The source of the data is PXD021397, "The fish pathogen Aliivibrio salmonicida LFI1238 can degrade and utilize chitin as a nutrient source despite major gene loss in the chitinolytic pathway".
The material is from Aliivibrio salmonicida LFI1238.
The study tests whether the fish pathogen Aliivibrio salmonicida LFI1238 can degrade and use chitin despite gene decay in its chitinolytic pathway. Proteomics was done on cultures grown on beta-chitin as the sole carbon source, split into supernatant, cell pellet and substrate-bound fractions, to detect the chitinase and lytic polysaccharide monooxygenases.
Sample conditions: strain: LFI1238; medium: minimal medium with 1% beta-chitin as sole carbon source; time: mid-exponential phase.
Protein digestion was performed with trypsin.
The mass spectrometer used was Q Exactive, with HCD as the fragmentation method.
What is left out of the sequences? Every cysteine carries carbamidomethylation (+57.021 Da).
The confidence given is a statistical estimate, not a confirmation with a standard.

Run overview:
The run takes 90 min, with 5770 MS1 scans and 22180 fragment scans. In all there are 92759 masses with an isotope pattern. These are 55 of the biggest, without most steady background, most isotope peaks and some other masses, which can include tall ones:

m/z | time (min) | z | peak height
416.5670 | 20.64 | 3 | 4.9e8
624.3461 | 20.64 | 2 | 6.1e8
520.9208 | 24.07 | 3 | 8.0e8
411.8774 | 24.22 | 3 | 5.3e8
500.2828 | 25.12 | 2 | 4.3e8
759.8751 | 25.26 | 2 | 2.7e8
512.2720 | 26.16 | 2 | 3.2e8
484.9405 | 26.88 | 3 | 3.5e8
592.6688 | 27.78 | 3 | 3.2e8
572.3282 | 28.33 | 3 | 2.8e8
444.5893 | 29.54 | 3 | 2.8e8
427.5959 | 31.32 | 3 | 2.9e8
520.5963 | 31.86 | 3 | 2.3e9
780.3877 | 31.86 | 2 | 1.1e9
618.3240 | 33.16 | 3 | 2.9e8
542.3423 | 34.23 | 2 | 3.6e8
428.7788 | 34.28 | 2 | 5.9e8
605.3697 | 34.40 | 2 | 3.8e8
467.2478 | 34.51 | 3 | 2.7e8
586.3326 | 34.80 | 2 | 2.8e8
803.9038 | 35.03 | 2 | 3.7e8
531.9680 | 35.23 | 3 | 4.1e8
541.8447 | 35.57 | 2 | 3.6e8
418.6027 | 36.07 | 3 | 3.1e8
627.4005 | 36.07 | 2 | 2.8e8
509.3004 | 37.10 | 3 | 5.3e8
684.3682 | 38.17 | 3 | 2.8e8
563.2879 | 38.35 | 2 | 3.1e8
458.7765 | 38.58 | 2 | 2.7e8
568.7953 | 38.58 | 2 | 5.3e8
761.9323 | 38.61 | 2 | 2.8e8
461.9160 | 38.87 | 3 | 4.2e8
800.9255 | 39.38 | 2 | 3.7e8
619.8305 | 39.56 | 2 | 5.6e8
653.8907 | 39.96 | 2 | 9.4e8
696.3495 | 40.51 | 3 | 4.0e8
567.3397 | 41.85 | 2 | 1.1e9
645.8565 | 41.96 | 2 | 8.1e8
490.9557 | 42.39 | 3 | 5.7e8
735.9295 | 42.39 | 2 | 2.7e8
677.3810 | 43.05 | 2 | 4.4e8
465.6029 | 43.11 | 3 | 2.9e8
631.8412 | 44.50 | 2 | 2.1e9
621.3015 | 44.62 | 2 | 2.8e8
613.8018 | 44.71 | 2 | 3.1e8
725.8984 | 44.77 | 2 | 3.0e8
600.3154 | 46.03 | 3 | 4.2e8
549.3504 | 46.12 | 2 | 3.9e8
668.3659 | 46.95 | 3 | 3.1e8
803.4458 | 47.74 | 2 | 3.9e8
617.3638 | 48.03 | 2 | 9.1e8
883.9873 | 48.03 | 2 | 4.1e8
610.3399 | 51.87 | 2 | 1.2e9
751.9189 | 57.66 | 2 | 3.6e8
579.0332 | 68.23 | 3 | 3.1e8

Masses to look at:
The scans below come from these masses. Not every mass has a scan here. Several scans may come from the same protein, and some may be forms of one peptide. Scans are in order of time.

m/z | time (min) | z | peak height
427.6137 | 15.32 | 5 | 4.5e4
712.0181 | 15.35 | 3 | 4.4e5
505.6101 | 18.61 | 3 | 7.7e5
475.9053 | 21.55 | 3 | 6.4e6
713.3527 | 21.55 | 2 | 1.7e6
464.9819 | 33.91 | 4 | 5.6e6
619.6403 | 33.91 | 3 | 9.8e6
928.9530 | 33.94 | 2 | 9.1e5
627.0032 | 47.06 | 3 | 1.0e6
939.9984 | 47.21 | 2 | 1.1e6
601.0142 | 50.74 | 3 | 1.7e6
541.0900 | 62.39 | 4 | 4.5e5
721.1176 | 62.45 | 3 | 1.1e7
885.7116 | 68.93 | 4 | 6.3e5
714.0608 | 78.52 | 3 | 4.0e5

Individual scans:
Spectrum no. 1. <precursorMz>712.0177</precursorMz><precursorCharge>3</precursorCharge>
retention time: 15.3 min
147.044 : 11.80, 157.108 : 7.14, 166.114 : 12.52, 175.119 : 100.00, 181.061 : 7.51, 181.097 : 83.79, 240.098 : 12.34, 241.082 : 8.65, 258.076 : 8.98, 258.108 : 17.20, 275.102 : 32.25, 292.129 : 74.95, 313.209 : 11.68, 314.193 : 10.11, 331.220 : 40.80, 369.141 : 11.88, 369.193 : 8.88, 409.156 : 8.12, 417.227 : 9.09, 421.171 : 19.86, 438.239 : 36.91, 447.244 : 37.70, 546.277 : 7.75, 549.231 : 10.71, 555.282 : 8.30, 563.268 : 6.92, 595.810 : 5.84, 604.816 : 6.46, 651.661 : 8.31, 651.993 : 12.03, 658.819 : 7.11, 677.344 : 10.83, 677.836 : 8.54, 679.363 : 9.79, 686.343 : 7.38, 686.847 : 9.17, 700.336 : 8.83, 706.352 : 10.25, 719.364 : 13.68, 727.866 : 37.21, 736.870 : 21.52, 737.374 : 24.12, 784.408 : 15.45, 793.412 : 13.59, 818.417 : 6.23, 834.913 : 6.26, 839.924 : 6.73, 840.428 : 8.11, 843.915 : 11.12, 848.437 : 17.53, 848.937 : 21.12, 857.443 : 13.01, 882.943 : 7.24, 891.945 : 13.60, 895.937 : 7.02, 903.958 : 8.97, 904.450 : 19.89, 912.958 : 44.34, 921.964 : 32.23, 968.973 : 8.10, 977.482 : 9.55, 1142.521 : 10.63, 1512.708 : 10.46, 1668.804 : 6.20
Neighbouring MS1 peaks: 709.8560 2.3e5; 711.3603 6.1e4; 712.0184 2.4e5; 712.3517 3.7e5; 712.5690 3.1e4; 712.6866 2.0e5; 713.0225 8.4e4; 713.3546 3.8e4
Fragment ions:
175.119  y1+
331.220  y2+
166.114  y2++
737.374  y6+
369.193  y6++
447.244  y7++
555.282  y9++
604.816  y10++
686.343  y11++
736.870  y12++
793.412  y13++
857.443  y14++
921.964  y15++
292.129  b2+
421.171  b3+
549.231  b4+
157.108  y1-H2O+
313.209  y2-H2O+
314.193  y2-NH3+
719.364  y6-H2O+
438.239  y7-H2O++
546.277  y9-H2O++
595.810  y10-H2O++
677.344  y11-H2O++
677.836  y11-NH3++
727.866  y12-H2O++
784.408  y13-H2O++
848.437  y14-H2O++
912.958  y15-H2O++
977.482  y16-NH3++
275.102  b2-NH3+
240.098  QE-H2O internal
258.108  QE internal
563.268  PGHDR internal
686.847  y11++ isotope
848.937  y14-H2O++ isotope
Likeliest peptide: YQEQITYVTDRPGHDRR, probability 0.99
From: dTDP-glucose 4,6-dehydratase (rmlB, B6EHC6)

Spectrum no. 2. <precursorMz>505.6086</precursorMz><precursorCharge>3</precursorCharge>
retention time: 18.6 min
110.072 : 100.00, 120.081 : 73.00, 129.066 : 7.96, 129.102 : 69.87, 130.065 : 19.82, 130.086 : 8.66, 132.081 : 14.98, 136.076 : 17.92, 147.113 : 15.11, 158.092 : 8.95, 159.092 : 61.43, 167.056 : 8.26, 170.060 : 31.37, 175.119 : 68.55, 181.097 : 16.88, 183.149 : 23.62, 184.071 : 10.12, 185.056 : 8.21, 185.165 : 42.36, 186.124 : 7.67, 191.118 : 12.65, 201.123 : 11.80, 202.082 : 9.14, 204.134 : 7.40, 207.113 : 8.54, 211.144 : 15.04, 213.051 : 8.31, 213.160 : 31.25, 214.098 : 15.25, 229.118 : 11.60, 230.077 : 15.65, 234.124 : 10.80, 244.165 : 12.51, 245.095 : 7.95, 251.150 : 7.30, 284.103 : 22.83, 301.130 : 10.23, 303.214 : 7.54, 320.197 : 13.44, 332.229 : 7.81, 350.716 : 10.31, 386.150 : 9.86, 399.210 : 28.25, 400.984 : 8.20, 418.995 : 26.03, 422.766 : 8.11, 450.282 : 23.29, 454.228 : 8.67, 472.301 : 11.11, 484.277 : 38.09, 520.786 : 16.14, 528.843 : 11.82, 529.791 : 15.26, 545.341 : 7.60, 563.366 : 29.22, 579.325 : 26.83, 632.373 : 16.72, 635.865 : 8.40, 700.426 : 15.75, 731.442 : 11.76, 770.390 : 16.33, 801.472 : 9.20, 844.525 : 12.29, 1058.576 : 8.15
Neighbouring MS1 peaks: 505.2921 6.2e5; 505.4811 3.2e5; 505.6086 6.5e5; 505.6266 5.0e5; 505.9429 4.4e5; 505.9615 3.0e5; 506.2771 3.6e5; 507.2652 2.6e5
Fragment ions:
175.119  y1+
303.214  y2+
450.282  y3+
563.366  y4+
700.426  y5+
350.716  y5++
801.472  y6+
1058.576  y8+
529.791  y8++
579.325  y9++
635.865  y10++
245.095  b2+
158.092  y1-NH3+
520.786  y8-H2O++
181.097  b2-CH4SO+
484.277  precursor-CH4SO+++
110.072  immonium H
120.081  immonium F
Likeliest peptide: M(ox)PIVEQTHLFKR, probability 0.99
From: Histidine--tRNA ligase (hisS, B6EGY8)
Looks chimeric with: NDEVIVLVGKDKGK [z=3] - y1+ 147.113, y2+ 204.134, b2+ 230.077, y3+ 332.229, y6+ 632.373, y7+ 731.442, y8+ 844.525

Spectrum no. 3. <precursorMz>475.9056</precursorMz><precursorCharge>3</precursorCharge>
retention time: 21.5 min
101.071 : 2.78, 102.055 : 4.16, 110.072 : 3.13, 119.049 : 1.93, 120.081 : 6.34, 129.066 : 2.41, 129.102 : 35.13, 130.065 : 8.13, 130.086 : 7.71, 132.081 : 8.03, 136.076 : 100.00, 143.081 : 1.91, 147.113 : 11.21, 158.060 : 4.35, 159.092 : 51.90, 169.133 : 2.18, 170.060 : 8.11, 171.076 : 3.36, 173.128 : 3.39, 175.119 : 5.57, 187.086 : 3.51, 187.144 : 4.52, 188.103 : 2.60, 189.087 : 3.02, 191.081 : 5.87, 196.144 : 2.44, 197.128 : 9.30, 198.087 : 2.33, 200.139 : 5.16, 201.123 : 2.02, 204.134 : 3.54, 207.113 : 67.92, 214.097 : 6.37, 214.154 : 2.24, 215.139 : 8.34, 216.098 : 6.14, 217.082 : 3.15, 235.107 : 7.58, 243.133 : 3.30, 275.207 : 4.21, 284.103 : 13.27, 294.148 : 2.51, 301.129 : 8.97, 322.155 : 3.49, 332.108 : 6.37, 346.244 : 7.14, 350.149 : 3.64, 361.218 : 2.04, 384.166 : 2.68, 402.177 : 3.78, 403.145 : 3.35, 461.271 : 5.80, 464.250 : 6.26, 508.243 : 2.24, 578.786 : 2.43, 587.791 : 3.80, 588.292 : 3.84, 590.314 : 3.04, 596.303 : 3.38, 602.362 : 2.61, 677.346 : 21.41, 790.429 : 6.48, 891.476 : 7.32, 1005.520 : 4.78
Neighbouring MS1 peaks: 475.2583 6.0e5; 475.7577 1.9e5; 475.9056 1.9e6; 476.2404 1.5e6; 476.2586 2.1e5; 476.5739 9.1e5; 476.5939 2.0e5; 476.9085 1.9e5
Fragment ions:
147.113  y1+
275.207  y2+
346.244  y3+
461.271  y4+
590.314  y5+
677.346  y6+
790.429  y7+
891.476  y8+
1005.520  y9+
596.303  y10++
235.107  b2+
129.102  y1-H2O+
130.086  y1-NH3+
587.791  y10-NH3++
207.113  a2+
173.128  LS-CO internal
187.144  TL-CO internal
188.103  NT-CO internal
189.087  SE-CO internal
197.128  TL-H2O internal
198.087  NT-H2O internal
200.139  AK internal
201.123  LS internal
215.139  TL internal
216.098  NT internal
217.082  SE internal
301.129  WN internal
322.155  YW-CO internal
332.108  SED internal
350.149  YW internal
384.166  WNT-H2O internal
402.177  WNT internal
403.145  SEDA internal
102.055  immonium E
136.076  immonium Y
159.092  immonium W
588.292  y10-NH3++ isotope
Likeliest peptide: AYWNTLSEDAKK, probability 0.99
From: dTDP-glucose 4,6-dehydratase (rmlB, B6EHC6)

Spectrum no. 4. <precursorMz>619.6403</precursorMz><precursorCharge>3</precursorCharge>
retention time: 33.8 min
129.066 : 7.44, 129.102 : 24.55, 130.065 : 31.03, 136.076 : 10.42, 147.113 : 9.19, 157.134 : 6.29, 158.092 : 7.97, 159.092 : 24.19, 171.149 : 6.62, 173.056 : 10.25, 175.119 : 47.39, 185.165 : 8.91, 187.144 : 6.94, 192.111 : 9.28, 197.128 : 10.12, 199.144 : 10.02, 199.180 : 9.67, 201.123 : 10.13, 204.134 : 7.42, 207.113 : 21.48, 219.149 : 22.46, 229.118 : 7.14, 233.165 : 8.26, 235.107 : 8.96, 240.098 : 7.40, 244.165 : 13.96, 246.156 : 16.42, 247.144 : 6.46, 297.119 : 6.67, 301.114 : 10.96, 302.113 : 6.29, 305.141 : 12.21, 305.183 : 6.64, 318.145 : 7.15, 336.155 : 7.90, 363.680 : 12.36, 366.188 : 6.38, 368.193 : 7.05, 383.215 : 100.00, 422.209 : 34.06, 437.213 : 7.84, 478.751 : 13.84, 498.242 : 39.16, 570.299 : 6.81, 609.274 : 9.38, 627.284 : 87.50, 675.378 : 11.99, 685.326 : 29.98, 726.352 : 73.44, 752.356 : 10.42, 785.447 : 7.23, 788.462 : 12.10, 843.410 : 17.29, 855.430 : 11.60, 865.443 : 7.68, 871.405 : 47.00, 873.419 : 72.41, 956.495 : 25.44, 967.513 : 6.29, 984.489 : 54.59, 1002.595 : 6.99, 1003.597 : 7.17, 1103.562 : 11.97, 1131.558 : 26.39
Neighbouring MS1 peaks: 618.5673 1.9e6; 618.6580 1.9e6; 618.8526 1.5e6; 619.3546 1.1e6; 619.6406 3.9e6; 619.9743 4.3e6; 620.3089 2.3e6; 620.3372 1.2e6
Fragment ions:
175.119  y1+
246.156  y2+
383.215  y3+
192.111  y3++
498.242  y4+
627.284  y5+
726.352  y6+
363.680  y6++
873.419  y7+
437.213  y7++
173.056  b2+
301.114  b3+
570.299  b5+
685.326  b6+
871.405  b7+
984.489  b8+
1131.558  b9+
158.092  y1-NH3+
366.188  y3-NH3+
609.274  y5-H2O+
305.141  y5-H2O++
843.410  a7+
956.495  a8+
1103.562  a9+
201.123  VE-CO internal
219.149  FV-CO internal
229.118  VE internal
247.144  FV internal
302.113  DW internal
159.092  immonium W
Likeliest peptide: GDQIRDWLFVEDHAR, probability 0.99
From: dTDP-glucose 4,6-dehydratase (rmlB, B6EHC6)

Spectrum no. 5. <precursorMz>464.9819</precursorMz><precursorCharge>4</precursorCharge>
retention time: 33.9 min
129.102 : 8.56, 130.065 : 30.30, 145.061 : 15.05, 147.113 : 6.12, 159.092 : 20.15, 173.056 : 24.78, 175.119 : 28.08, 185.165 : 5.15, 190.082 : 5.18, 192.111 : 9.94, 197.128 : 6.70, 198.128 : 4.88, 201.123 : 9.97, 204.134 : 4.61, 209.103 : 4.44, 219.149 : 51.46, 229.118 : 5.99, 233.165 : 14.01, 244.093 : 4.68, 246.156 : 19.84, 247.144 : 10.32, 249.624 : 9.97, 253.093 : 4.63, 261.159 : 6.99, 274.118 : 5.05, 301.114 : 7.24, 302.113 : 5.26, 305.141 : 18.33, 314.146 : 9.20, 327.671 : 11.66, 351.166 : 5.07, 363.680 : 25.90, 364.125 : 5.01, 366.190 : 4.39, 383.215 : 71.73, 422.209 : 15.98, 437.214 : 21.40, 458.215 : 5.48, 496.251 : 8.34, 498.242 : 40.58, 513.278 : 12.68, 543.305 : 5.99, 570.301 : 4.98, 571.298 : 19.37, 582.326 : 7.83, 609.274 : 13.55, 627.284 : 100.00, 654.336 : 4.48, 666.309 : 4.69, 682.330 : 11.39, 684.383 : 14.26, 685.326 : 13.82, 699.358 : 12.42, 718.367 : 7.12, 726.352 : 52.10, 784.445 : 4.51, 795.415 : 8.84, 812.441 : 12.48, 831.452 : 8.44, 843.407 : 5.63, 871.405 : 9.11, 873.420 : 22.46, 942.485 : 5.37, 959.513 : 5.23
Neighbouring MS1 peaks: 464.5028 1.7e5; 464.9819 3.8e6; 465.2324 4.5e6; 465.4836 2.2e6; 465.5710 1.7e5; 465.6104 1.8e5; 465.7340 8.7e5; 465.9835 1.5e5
The same neutral mass as scan 4, at another charge and at about the same time. Shared peaks include that scan's y3+, y3++, y4+, y5+, y6+, y6++, y7+ and y7++.
Fragment ions:
175.119  y1+
246.156  y2+
383.215  y3+
192.111  y3++
498.242  y4+
249.624  y4++
627.284  y5+
314.146  y5++
726.352  y6+
363.680  y6++
873.420  y7+
437.214  y7++
173.056  b2+
301.114  b3+
570.301  b5+
685.326  b6+
871.405  b7+
366.190  y3-NH3+
609.274  y5-H2O+
305.141  y5-H2O++
145.061  a2+
843.407  a7+
201.123  VE-CO internal
209.103  HA internal
219.149  FV-CO internal
229.118  VE internal
233.165  LF-CO internal
244.093  DQ internal
247.144  FV internal
253.093  DH internal
261.159  LF internal
274.118  DW-CO internal
302.113  DW internal
458.215  RDW internal
513.278  DQIR internal
571.298  IRDW internal
159.092  immonium W
Likeliest peptide: GDQIRDWLFVEDHAR, probability 0.99
From: dTDP-glucose 4,6-dehydratase (rmlB, B6EHC6)

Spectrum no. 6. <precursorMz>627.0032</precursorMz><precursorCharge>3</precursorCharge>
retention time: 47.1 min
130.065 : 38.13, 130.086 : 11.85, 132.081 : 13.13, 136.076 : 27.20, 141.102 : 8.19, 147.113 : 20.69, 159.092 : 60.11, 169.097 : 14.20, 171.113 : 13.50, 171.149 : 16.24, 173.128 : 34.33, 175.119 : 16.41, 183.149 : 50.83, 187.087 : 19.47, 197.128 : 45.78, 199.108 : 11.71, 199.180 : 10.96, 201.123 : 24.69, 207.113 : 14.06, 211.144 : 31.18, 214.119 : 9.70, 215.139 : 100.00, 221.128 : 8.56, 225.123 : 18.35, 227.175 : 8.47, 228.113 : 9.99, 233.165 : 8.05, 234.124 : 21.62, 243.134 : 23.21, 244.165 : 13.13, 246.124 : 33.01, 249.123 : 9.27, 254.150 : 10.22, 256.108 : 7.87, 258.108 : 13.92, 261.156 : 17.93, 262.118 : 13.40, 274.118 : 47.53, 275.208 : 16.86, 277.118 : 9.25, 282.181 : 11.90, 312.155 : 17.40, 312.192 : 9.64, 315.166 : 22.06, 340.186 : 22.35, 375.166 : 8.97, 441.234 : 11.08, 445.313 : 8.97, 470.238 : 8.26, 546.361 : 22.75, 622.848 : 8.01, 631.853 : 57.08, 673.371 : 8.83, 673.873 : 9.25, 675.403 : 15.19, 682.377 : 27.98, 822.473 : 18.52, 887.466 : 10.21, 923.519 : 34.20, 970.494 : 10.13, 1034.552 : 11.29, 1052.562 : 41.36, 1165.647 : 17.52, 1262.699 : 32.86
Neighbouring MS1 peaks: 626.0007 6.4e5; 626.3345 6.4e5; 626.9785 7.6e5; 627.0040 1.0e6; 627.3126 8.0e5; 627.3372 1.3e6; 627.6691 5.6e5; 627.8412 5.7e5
Fragment ions:
147.113  y1+
275.208  y2+
445.313  y4+
546.361  y5+
675.403  y6+
822.473  y7+
923.519  y8+
1052.562  y9+
1165.647  y10+
1262.699  y11+
631.853  y11++
682.377  y12++
243.134  b2+
130.086  y1-NH3+
1034.552  y9-H2O+
622.848  y11-H2O++
673.371  y12-H2O++
225.123  b2-H2O+
312.155  b3-H2O+
215.139  a2+
171.113  GL internal
173.128  LS-CO internal
183.149  PL-CO internal
199.108  TP internal
201.123  LS internal
211.144  PL internal
221.128  TF-CO internal
246.124  SW-CO internal
249.123  TF internal
256.108  SW-H2O internal
274.118  SW internal
277.118  FE internal
312.192  TPL internal
340.186  PLE internal
375.166  SWT internal
441.234  TPLE internal
159.092  immonium W
673.873  y12-H2O++ isotope
Likeliest peptide: ELSWTPLETFETGLKK, probability 0.99
From: dTDP-glucose 4,6-dehydratase (rmlB, B6EHC6)

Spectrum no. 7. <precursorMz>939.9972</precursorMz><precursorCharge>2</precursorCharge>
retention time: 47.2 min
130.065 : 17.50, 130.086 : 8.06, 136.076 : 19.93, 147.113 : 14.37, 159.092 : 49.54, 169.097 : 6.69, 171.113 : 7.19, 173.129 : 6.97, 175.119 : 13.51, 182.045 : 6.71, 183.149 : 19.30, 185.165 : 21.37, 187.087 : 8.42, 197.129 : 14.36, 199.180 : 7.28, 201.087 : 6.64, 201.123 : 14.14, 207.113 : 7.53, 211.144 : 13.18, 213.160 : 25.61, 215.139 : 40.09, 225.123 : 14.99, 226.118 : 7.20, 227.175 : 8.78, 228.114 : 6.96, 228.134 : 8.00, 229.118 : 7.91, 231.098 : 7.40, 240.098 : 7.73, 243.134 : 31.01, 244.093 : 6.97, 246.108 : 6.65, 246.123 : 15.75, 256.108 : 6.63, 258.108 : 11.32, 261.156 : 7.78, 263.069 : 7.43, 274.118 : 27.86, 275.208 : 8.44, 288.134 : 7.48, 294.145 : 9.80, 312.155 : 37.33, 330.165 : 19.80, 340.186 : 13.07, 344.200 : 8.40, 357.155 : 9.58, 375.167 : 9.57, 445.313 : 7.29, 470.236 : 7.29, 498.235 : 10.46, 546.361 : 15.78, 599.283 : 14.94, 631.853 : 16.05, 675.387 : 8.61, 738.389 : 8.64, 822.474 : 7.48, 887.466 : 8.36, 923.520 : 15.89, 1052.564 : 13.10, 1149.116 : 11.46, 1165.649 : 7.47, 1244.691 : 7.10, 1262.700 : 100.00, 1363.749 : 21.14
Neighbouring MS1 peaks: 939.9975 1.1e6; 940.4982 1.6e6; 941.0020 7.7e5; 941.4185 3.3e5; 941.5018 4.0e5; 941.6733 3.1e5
The same neutral mass as scan 6, in a different charge state and at about the same time. The peaks in common include that scan's y4+, y5+, y7+, y8+, y9+, y10+, y11+ and y11++.
Fragment ions:
147.113  y1+
275.208  y2+
445.313  y4+
546.361  y5+
822.474  y7+
923.520  y8+
1052.564  y9+
1165.649  y10+
1262.700  y11+
631.853  y11++
1363.749  y12+
243.134  b2+
330.165  b3+
130.086  y1-NH3+
1244.691  y11-H2O+
225.123  b2-H2O+
312.155  b3-H2O+
498.235  b4-H2O+
599.283  b5-H2O+
215.139  a2+
171.113  GL internal
173.129  LS-CO internal
183.149  PL-CO internal
201.123  LS internal
211.144  PL internal
231.098  ET internal
246.123  SW-CO internal
256.108  SW-H2O internal
274.118  SW internal
288.134  WT internal
340.186  PLE internal
357.155  SWT-H2O internal
375.167  SWT internal
159.092  immonium W
Likeliest peptide: ELSWTPLETFETGLKK, probability 0.99
From: dTDP-glucose 4,6-dehydratase (rmlB, B6EHC6)

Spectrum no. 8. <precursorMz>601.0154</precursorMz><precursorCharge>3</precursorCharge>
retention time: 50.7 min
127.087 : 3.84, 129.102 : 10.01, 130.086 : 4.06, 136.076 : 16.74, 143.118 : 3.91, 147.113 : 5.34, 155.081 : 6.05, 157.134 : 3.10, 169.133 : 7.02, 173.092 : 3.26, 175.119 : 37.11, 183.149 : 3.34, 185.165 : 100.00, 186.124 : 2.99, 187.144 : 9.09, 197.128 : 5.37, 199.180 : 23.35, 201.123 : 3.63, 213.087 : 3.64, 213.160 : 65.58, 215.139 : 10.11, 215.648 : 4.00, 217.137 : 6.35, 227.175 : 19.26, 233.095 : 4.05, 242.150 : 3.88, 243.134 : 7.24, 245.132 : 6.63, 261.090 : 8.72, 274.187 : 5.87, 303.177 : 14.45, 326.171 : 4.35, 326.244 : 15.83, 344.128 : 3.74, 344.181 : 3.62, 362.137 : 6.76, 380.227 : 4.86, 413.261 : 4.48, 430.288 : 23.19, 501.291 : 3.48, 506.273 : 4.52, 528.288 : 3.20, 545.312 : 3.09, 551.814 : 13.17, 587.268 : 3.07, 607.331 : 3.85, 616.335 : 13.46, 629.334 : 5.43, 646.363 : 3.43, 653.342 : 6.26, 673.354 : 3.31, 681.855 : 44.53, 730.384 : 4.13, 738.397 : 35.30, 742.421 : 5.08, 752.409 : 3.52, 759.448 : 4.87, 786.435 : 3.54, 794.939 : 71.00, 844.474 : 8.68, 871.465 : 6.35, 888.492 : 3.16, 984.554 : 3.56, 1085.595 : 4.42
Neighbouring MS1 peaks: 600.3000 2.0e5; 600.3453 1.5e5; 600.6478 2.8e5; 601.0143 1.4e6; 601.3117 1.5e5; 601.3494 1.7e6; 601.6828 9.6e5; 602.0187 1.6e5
Fragment ions:
175.119  y1+
430.288  y3+
215.648  y3++
545.312  y4+
646.363  y5+
759.448  y6+
380.227  y6++
888.492  y7+
501.291  y8++
551.814  y9++
616.335  y10++
681.855  y11++
738.397  y12++
794.939  y13++
844.474  y14++
213.160  b2+
326.244  b3+
413.261  y3-NH3+
528.288  y4-NH3+
629.334  y5-NH3+
742.421  y6-NH3+
871.465  y7-NH3+
984.554  y8-NH3+
1085.595  y9-NH3+
607.331  y10-H2O++
185.165  a2+
187.144  TL-CO internal
197.128  TL-H2O internal
199.180  LL-CO internal
215.139  TL internal
217.137  LM-CO internal
227.175  LL internal
233.095  ME-CO internal
243.134  LE internal
245.132  LM internal
261.090  ME internal
326.171  ETL-H2O internal
344.128  MET-H2O internal
344.181  ETL internal
362.137  MET internal
Likeliest peptide: LVLLMETLELTDVRR, probability 0.99
From: Histidine--tRNA ligase (hisS, B6EGY8)

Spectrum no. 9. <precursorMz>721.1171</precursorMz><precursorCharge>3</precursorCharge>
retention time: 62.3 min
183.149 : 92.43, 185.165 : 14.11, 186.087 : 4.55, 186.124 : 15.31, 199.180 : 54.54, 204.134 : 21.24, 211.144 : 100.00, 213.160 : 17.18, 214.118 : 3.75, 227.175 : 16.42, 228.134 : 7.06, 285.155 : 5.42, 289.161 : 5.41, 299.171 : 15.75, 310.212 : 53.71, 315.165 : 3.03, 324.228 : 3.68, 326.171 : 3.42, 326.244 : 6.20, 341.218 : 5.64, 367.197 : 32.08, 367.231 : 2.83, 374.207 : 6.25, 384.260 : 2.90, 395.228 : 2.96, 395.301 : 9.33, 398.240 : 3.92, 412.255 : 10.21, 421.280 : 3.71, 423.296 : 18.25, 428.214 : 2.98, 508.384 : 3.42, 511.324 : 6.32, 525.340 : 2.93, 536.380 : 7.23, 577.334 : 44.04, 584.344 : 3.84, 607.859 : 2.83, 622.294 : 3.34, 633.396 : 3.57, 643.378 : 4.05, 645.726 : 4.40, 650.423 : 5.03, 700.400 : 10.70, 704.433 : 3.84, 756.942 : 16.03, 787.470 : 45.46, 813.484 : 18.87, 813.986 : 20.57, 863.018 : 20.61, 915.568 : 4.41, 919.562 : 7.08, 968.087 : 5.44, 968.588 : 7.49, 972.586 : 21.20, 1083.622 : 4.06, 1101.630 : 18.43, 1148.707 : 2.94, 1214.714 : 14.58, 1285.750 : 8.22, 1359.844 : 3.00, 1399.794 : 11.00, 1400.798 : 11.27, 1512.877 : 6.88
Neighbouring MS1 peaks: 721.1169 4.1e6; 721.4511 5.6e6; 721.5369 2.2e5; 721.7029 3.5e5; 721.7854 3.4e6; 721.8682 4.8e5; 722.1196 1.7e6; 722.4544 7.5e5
Fragment ions:
204.134  y2+
367.197  y3+
577.334  y5+
787.470  y7+
915.568  y8+
972.586  y9+
1101.630  y10+
1214.714  y11+
607.859  y11++
1285.750  y12+
643.378  y12++
1399.794  y13+
700.400  y13++
1512.877  y14+
756.942  y14++
813.484  y15++
863.018  y16++
919.562  y17++
968.087  y18++
645.726  y18+++
227.175  b2+
324.228  b3+
536.380  b5+
186.124  y2-H2O+
1083.622  y10-H2O+
199.180  a2+
508.384  a5+
183.149  IP-CO internal
185.165  LV-CO internal
186.087  NA internal
211.144  IP internal
213.160  LV internal
228.134  LN internal
299.171  LNA internal
310.212  PLV internal
315.165  EGK internal
326.244  LVI internal
341.218  ILN internal
374.207  PIY internal
412.255  ILNA internal
421.280  PLPI internal
423.296  IPLV internal
428.214  NALE internal
584.344  PLPIY internal
650.423  PLVILN internal
813.986  y15++ isotope
968.588  y18++ isotope
1400.798  y13+ isotope
Likeliest peptide: LIPLVILNALEGKPLPIYGK, probability 0.99
From: dTDP-glucose 4,6-dehydratase (rmlB, B6EHC6)

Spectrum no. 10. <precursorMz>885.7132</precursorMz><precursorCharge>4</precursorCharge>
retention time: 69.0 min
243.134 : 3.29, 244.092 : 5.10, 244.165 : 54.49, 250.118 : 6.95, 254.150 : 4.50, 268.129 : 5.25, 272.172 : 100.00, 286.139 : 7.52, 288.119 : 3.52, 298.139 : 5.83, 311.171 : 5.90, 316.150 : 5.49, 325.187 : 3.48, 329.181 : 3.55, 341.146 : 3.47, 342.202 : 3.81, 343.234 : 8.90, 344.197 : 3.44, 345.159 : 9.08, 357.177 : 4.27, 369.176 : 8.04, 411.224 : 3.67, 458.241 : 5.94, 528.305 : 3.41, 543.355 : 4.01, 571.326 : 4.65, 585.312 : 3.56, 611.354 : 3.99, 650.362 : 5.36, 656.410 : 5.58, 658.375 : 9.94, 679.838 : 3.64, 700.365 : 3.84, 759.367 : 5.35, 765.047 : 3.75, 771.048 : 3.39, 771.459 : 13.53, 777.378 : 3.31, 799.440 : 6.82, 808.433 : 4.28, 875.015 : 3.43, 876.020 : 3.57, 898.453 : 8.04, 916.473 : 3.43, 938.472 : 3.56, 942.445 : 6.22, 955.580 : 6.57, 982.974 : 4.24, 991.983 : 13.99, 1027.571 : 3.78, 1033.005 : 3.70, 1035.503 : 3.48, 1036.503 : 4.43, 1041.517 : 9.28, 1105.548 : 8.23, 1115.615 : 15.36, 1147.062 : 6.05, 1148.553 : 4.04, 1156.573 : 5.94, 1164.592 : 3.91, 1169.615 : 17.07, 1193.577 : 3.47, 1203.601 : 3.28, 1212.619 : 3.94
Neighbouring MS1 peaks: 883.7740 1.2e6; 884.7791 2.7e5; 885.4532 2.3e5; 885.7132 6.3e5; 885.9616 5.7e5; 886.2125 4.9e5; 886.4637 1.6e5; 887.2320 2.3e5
Fragment ions:
244.165  y2+
343.234  y3+
543.355  y5+
658.375  y6+
771.459  y7+
955.580  y9+
1115.615  y10+
286.139  b3+
777.378  b7+
942.445  b17++
991.983  b18++
1041.517  b19++
1105.548  b20++
771.048  b21+++
1212.619  b22++
268.129  b3-H2O+
369.176  b4-H2O+
759.367  b7-H2O+
982.974  b18-H2O++
1033.005  b19-NH3++
1147.062  b21-H2O++
1203.601  b22-H2O++
243.134  LE internal
244.092  NE internal
288.119  GET internal
298.139  LDS-H2O internal
311.171  VQT-H2O internal
316.150  LDS internal
329.181  VQT internal
342.202  LEV internal
345.159  ICA internal
357.177  NLE internal
458.241  ICAI internal
Likeliest peptide: VGETYNIGGHNEKQNLEVVQTICAILDSLVPK selected as M+1, probability 0.90
From: dTDP-glucose 4,6-dehydratase (rmlB, B6EHC6)

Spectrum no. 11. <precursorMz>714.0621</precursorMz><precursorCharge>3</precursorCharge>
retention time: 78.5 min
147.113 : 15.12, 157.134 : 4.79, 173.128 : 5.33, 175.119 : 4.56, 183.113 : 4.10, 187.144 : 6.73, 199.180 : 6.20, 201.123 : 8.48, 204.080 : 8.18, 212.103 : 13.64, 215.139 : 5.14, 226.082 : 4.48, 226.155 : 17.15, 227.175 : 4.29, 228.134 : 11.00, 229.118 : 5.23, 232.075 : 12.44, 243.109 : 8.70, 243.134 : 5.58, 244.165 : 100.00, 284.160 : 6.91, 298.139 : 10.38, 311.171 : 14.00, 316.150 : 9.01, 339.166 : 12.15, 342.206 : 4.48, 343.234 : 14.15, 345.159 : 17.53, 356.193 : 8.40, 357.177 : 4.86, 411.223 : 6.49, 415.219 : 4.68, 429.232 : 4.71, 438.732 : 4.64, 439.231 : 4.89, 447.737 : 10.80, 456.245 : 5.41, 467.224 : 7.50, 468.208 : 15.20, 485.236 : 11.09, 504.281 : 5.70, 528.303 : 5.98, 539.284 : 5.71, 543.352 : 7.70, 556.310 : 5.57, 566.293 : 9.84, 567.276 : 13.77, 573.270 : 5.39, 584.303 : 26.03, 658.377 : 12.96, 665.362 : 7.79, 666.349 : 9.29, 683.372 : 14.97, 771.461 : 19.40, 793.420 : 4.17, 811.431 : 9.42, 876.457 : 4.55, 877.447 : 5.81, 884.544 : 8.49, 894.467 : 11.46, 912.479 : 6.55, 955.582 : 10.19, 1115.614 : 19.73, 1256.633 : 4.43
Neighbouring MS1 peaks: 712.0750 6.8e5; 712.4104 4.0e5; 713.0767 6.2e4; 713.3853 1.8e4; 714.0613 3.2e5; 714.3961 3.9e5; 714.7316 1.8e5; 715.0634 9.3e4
Fragment ions:
147.113  y1+
244.165  y2+
343.234  y3+
543.352  y5+
658.377  y6+
771.461  y7+
884.544  y8+
955.582  y9+
1115.614  y10+
243.109  b2+
356.193  b3+
485.236  b4+
584.303  b5+
683.372  b6+
811.431  b7+
912.479  b8+
1256.633  b11+
226.155  y2-H2O+
226.082  b2-NH3+
339.166  b3-NH3+
467.224  b4-H2O+
468.208  b4-NH3+
566.293  b5-H2O+
567.276  b5-NH3+
665.362  b6-H2O+
666.349  b6-NH3+
793.420  b7-H2O+
894.467  b8-H2O+
556.310  a5+
173.128  SL-CO internal
183.113  SL-H2O internal
187.144  TI-CO internal
199.180  IL-CO internal
201.123  SL internal
204.080  CA-CO internal
215.139  TI internal
227.175  IL internal
228.134  NL internal
229.118  EV internal
232.075  CA internal
243.134  LE internal
298.139  LDS-H2O internal
316.150  LDS internal
345.159  ICA internal
357.177  NLE internal
415.219  DSLV internal
429.232  ILDS internal
456.245  NLEV internal
Likeliest peptide: QNLEVVQTICAILDSLVPK, probability 0.99
From: dTDP-glucose 4,6-dehydratase (rmlB, B6EHC6)

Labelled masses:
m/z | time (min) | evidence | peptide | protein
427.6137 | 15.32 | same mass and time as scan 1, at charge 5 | YQEQITYVTDRPGHDRR | rmlB
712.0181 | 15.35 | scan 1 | YQEQITYVTDRPGHDRR | rmlB
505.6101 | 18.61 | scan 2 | M(ox)PIVEQTHLFKR | hisS
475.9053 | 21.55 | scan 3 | AYWNTLSEDAKK | rmlB
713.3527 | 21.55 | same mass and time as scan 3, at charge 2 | AYWNTLSEDAKK | rmlB
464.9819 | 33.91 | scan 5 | GDQIRDWLFVEDHAR | rmlB
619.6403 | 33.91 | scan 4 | GDQIRDWLFVEDHAR | rmlB
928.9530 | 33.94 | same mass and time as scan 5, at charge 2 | GDQIRDWLFVEDHAR | rmlB
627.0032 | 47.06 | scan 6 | ELSWTPLETFETGLKK | rmlB
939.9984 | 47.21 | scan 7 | ELSWTPLETFETGLKK | rmlB
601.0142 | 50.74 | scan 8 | LVLLMETLELTDVRR | hisS
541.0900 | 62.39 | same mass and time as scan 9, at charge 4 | LIPLVILNALEGKPLPIYGK | rmlB
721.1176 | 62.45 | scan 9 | LIPLVILNALEGKPLPIYGK | rmlB
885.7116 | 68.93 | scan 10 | VGETYNIGGHNEKQNLEVVQTICAILDSLVPK selected as M+1 | rmlB
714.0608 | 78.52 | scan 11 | QNLEVVQTICAILDSLVPK | rmlB

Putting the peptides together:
- Scans 1, 3, 4, 5, 6, 7, 9, 10 and 11: 7 peptides of dTDP-glucose 4,6-dehydratase (rmlB, B6EHC6). These scans cover residues 113-124, 213-247, 258-289, 293-309 and 320-335 of its 371 residues.
- Scans 2 and 8: 2 peptides of Histidine--tRNA ligase (hisS, B6EGY8). These scans cover residues 45-56 and 314-328 of its 424 residues.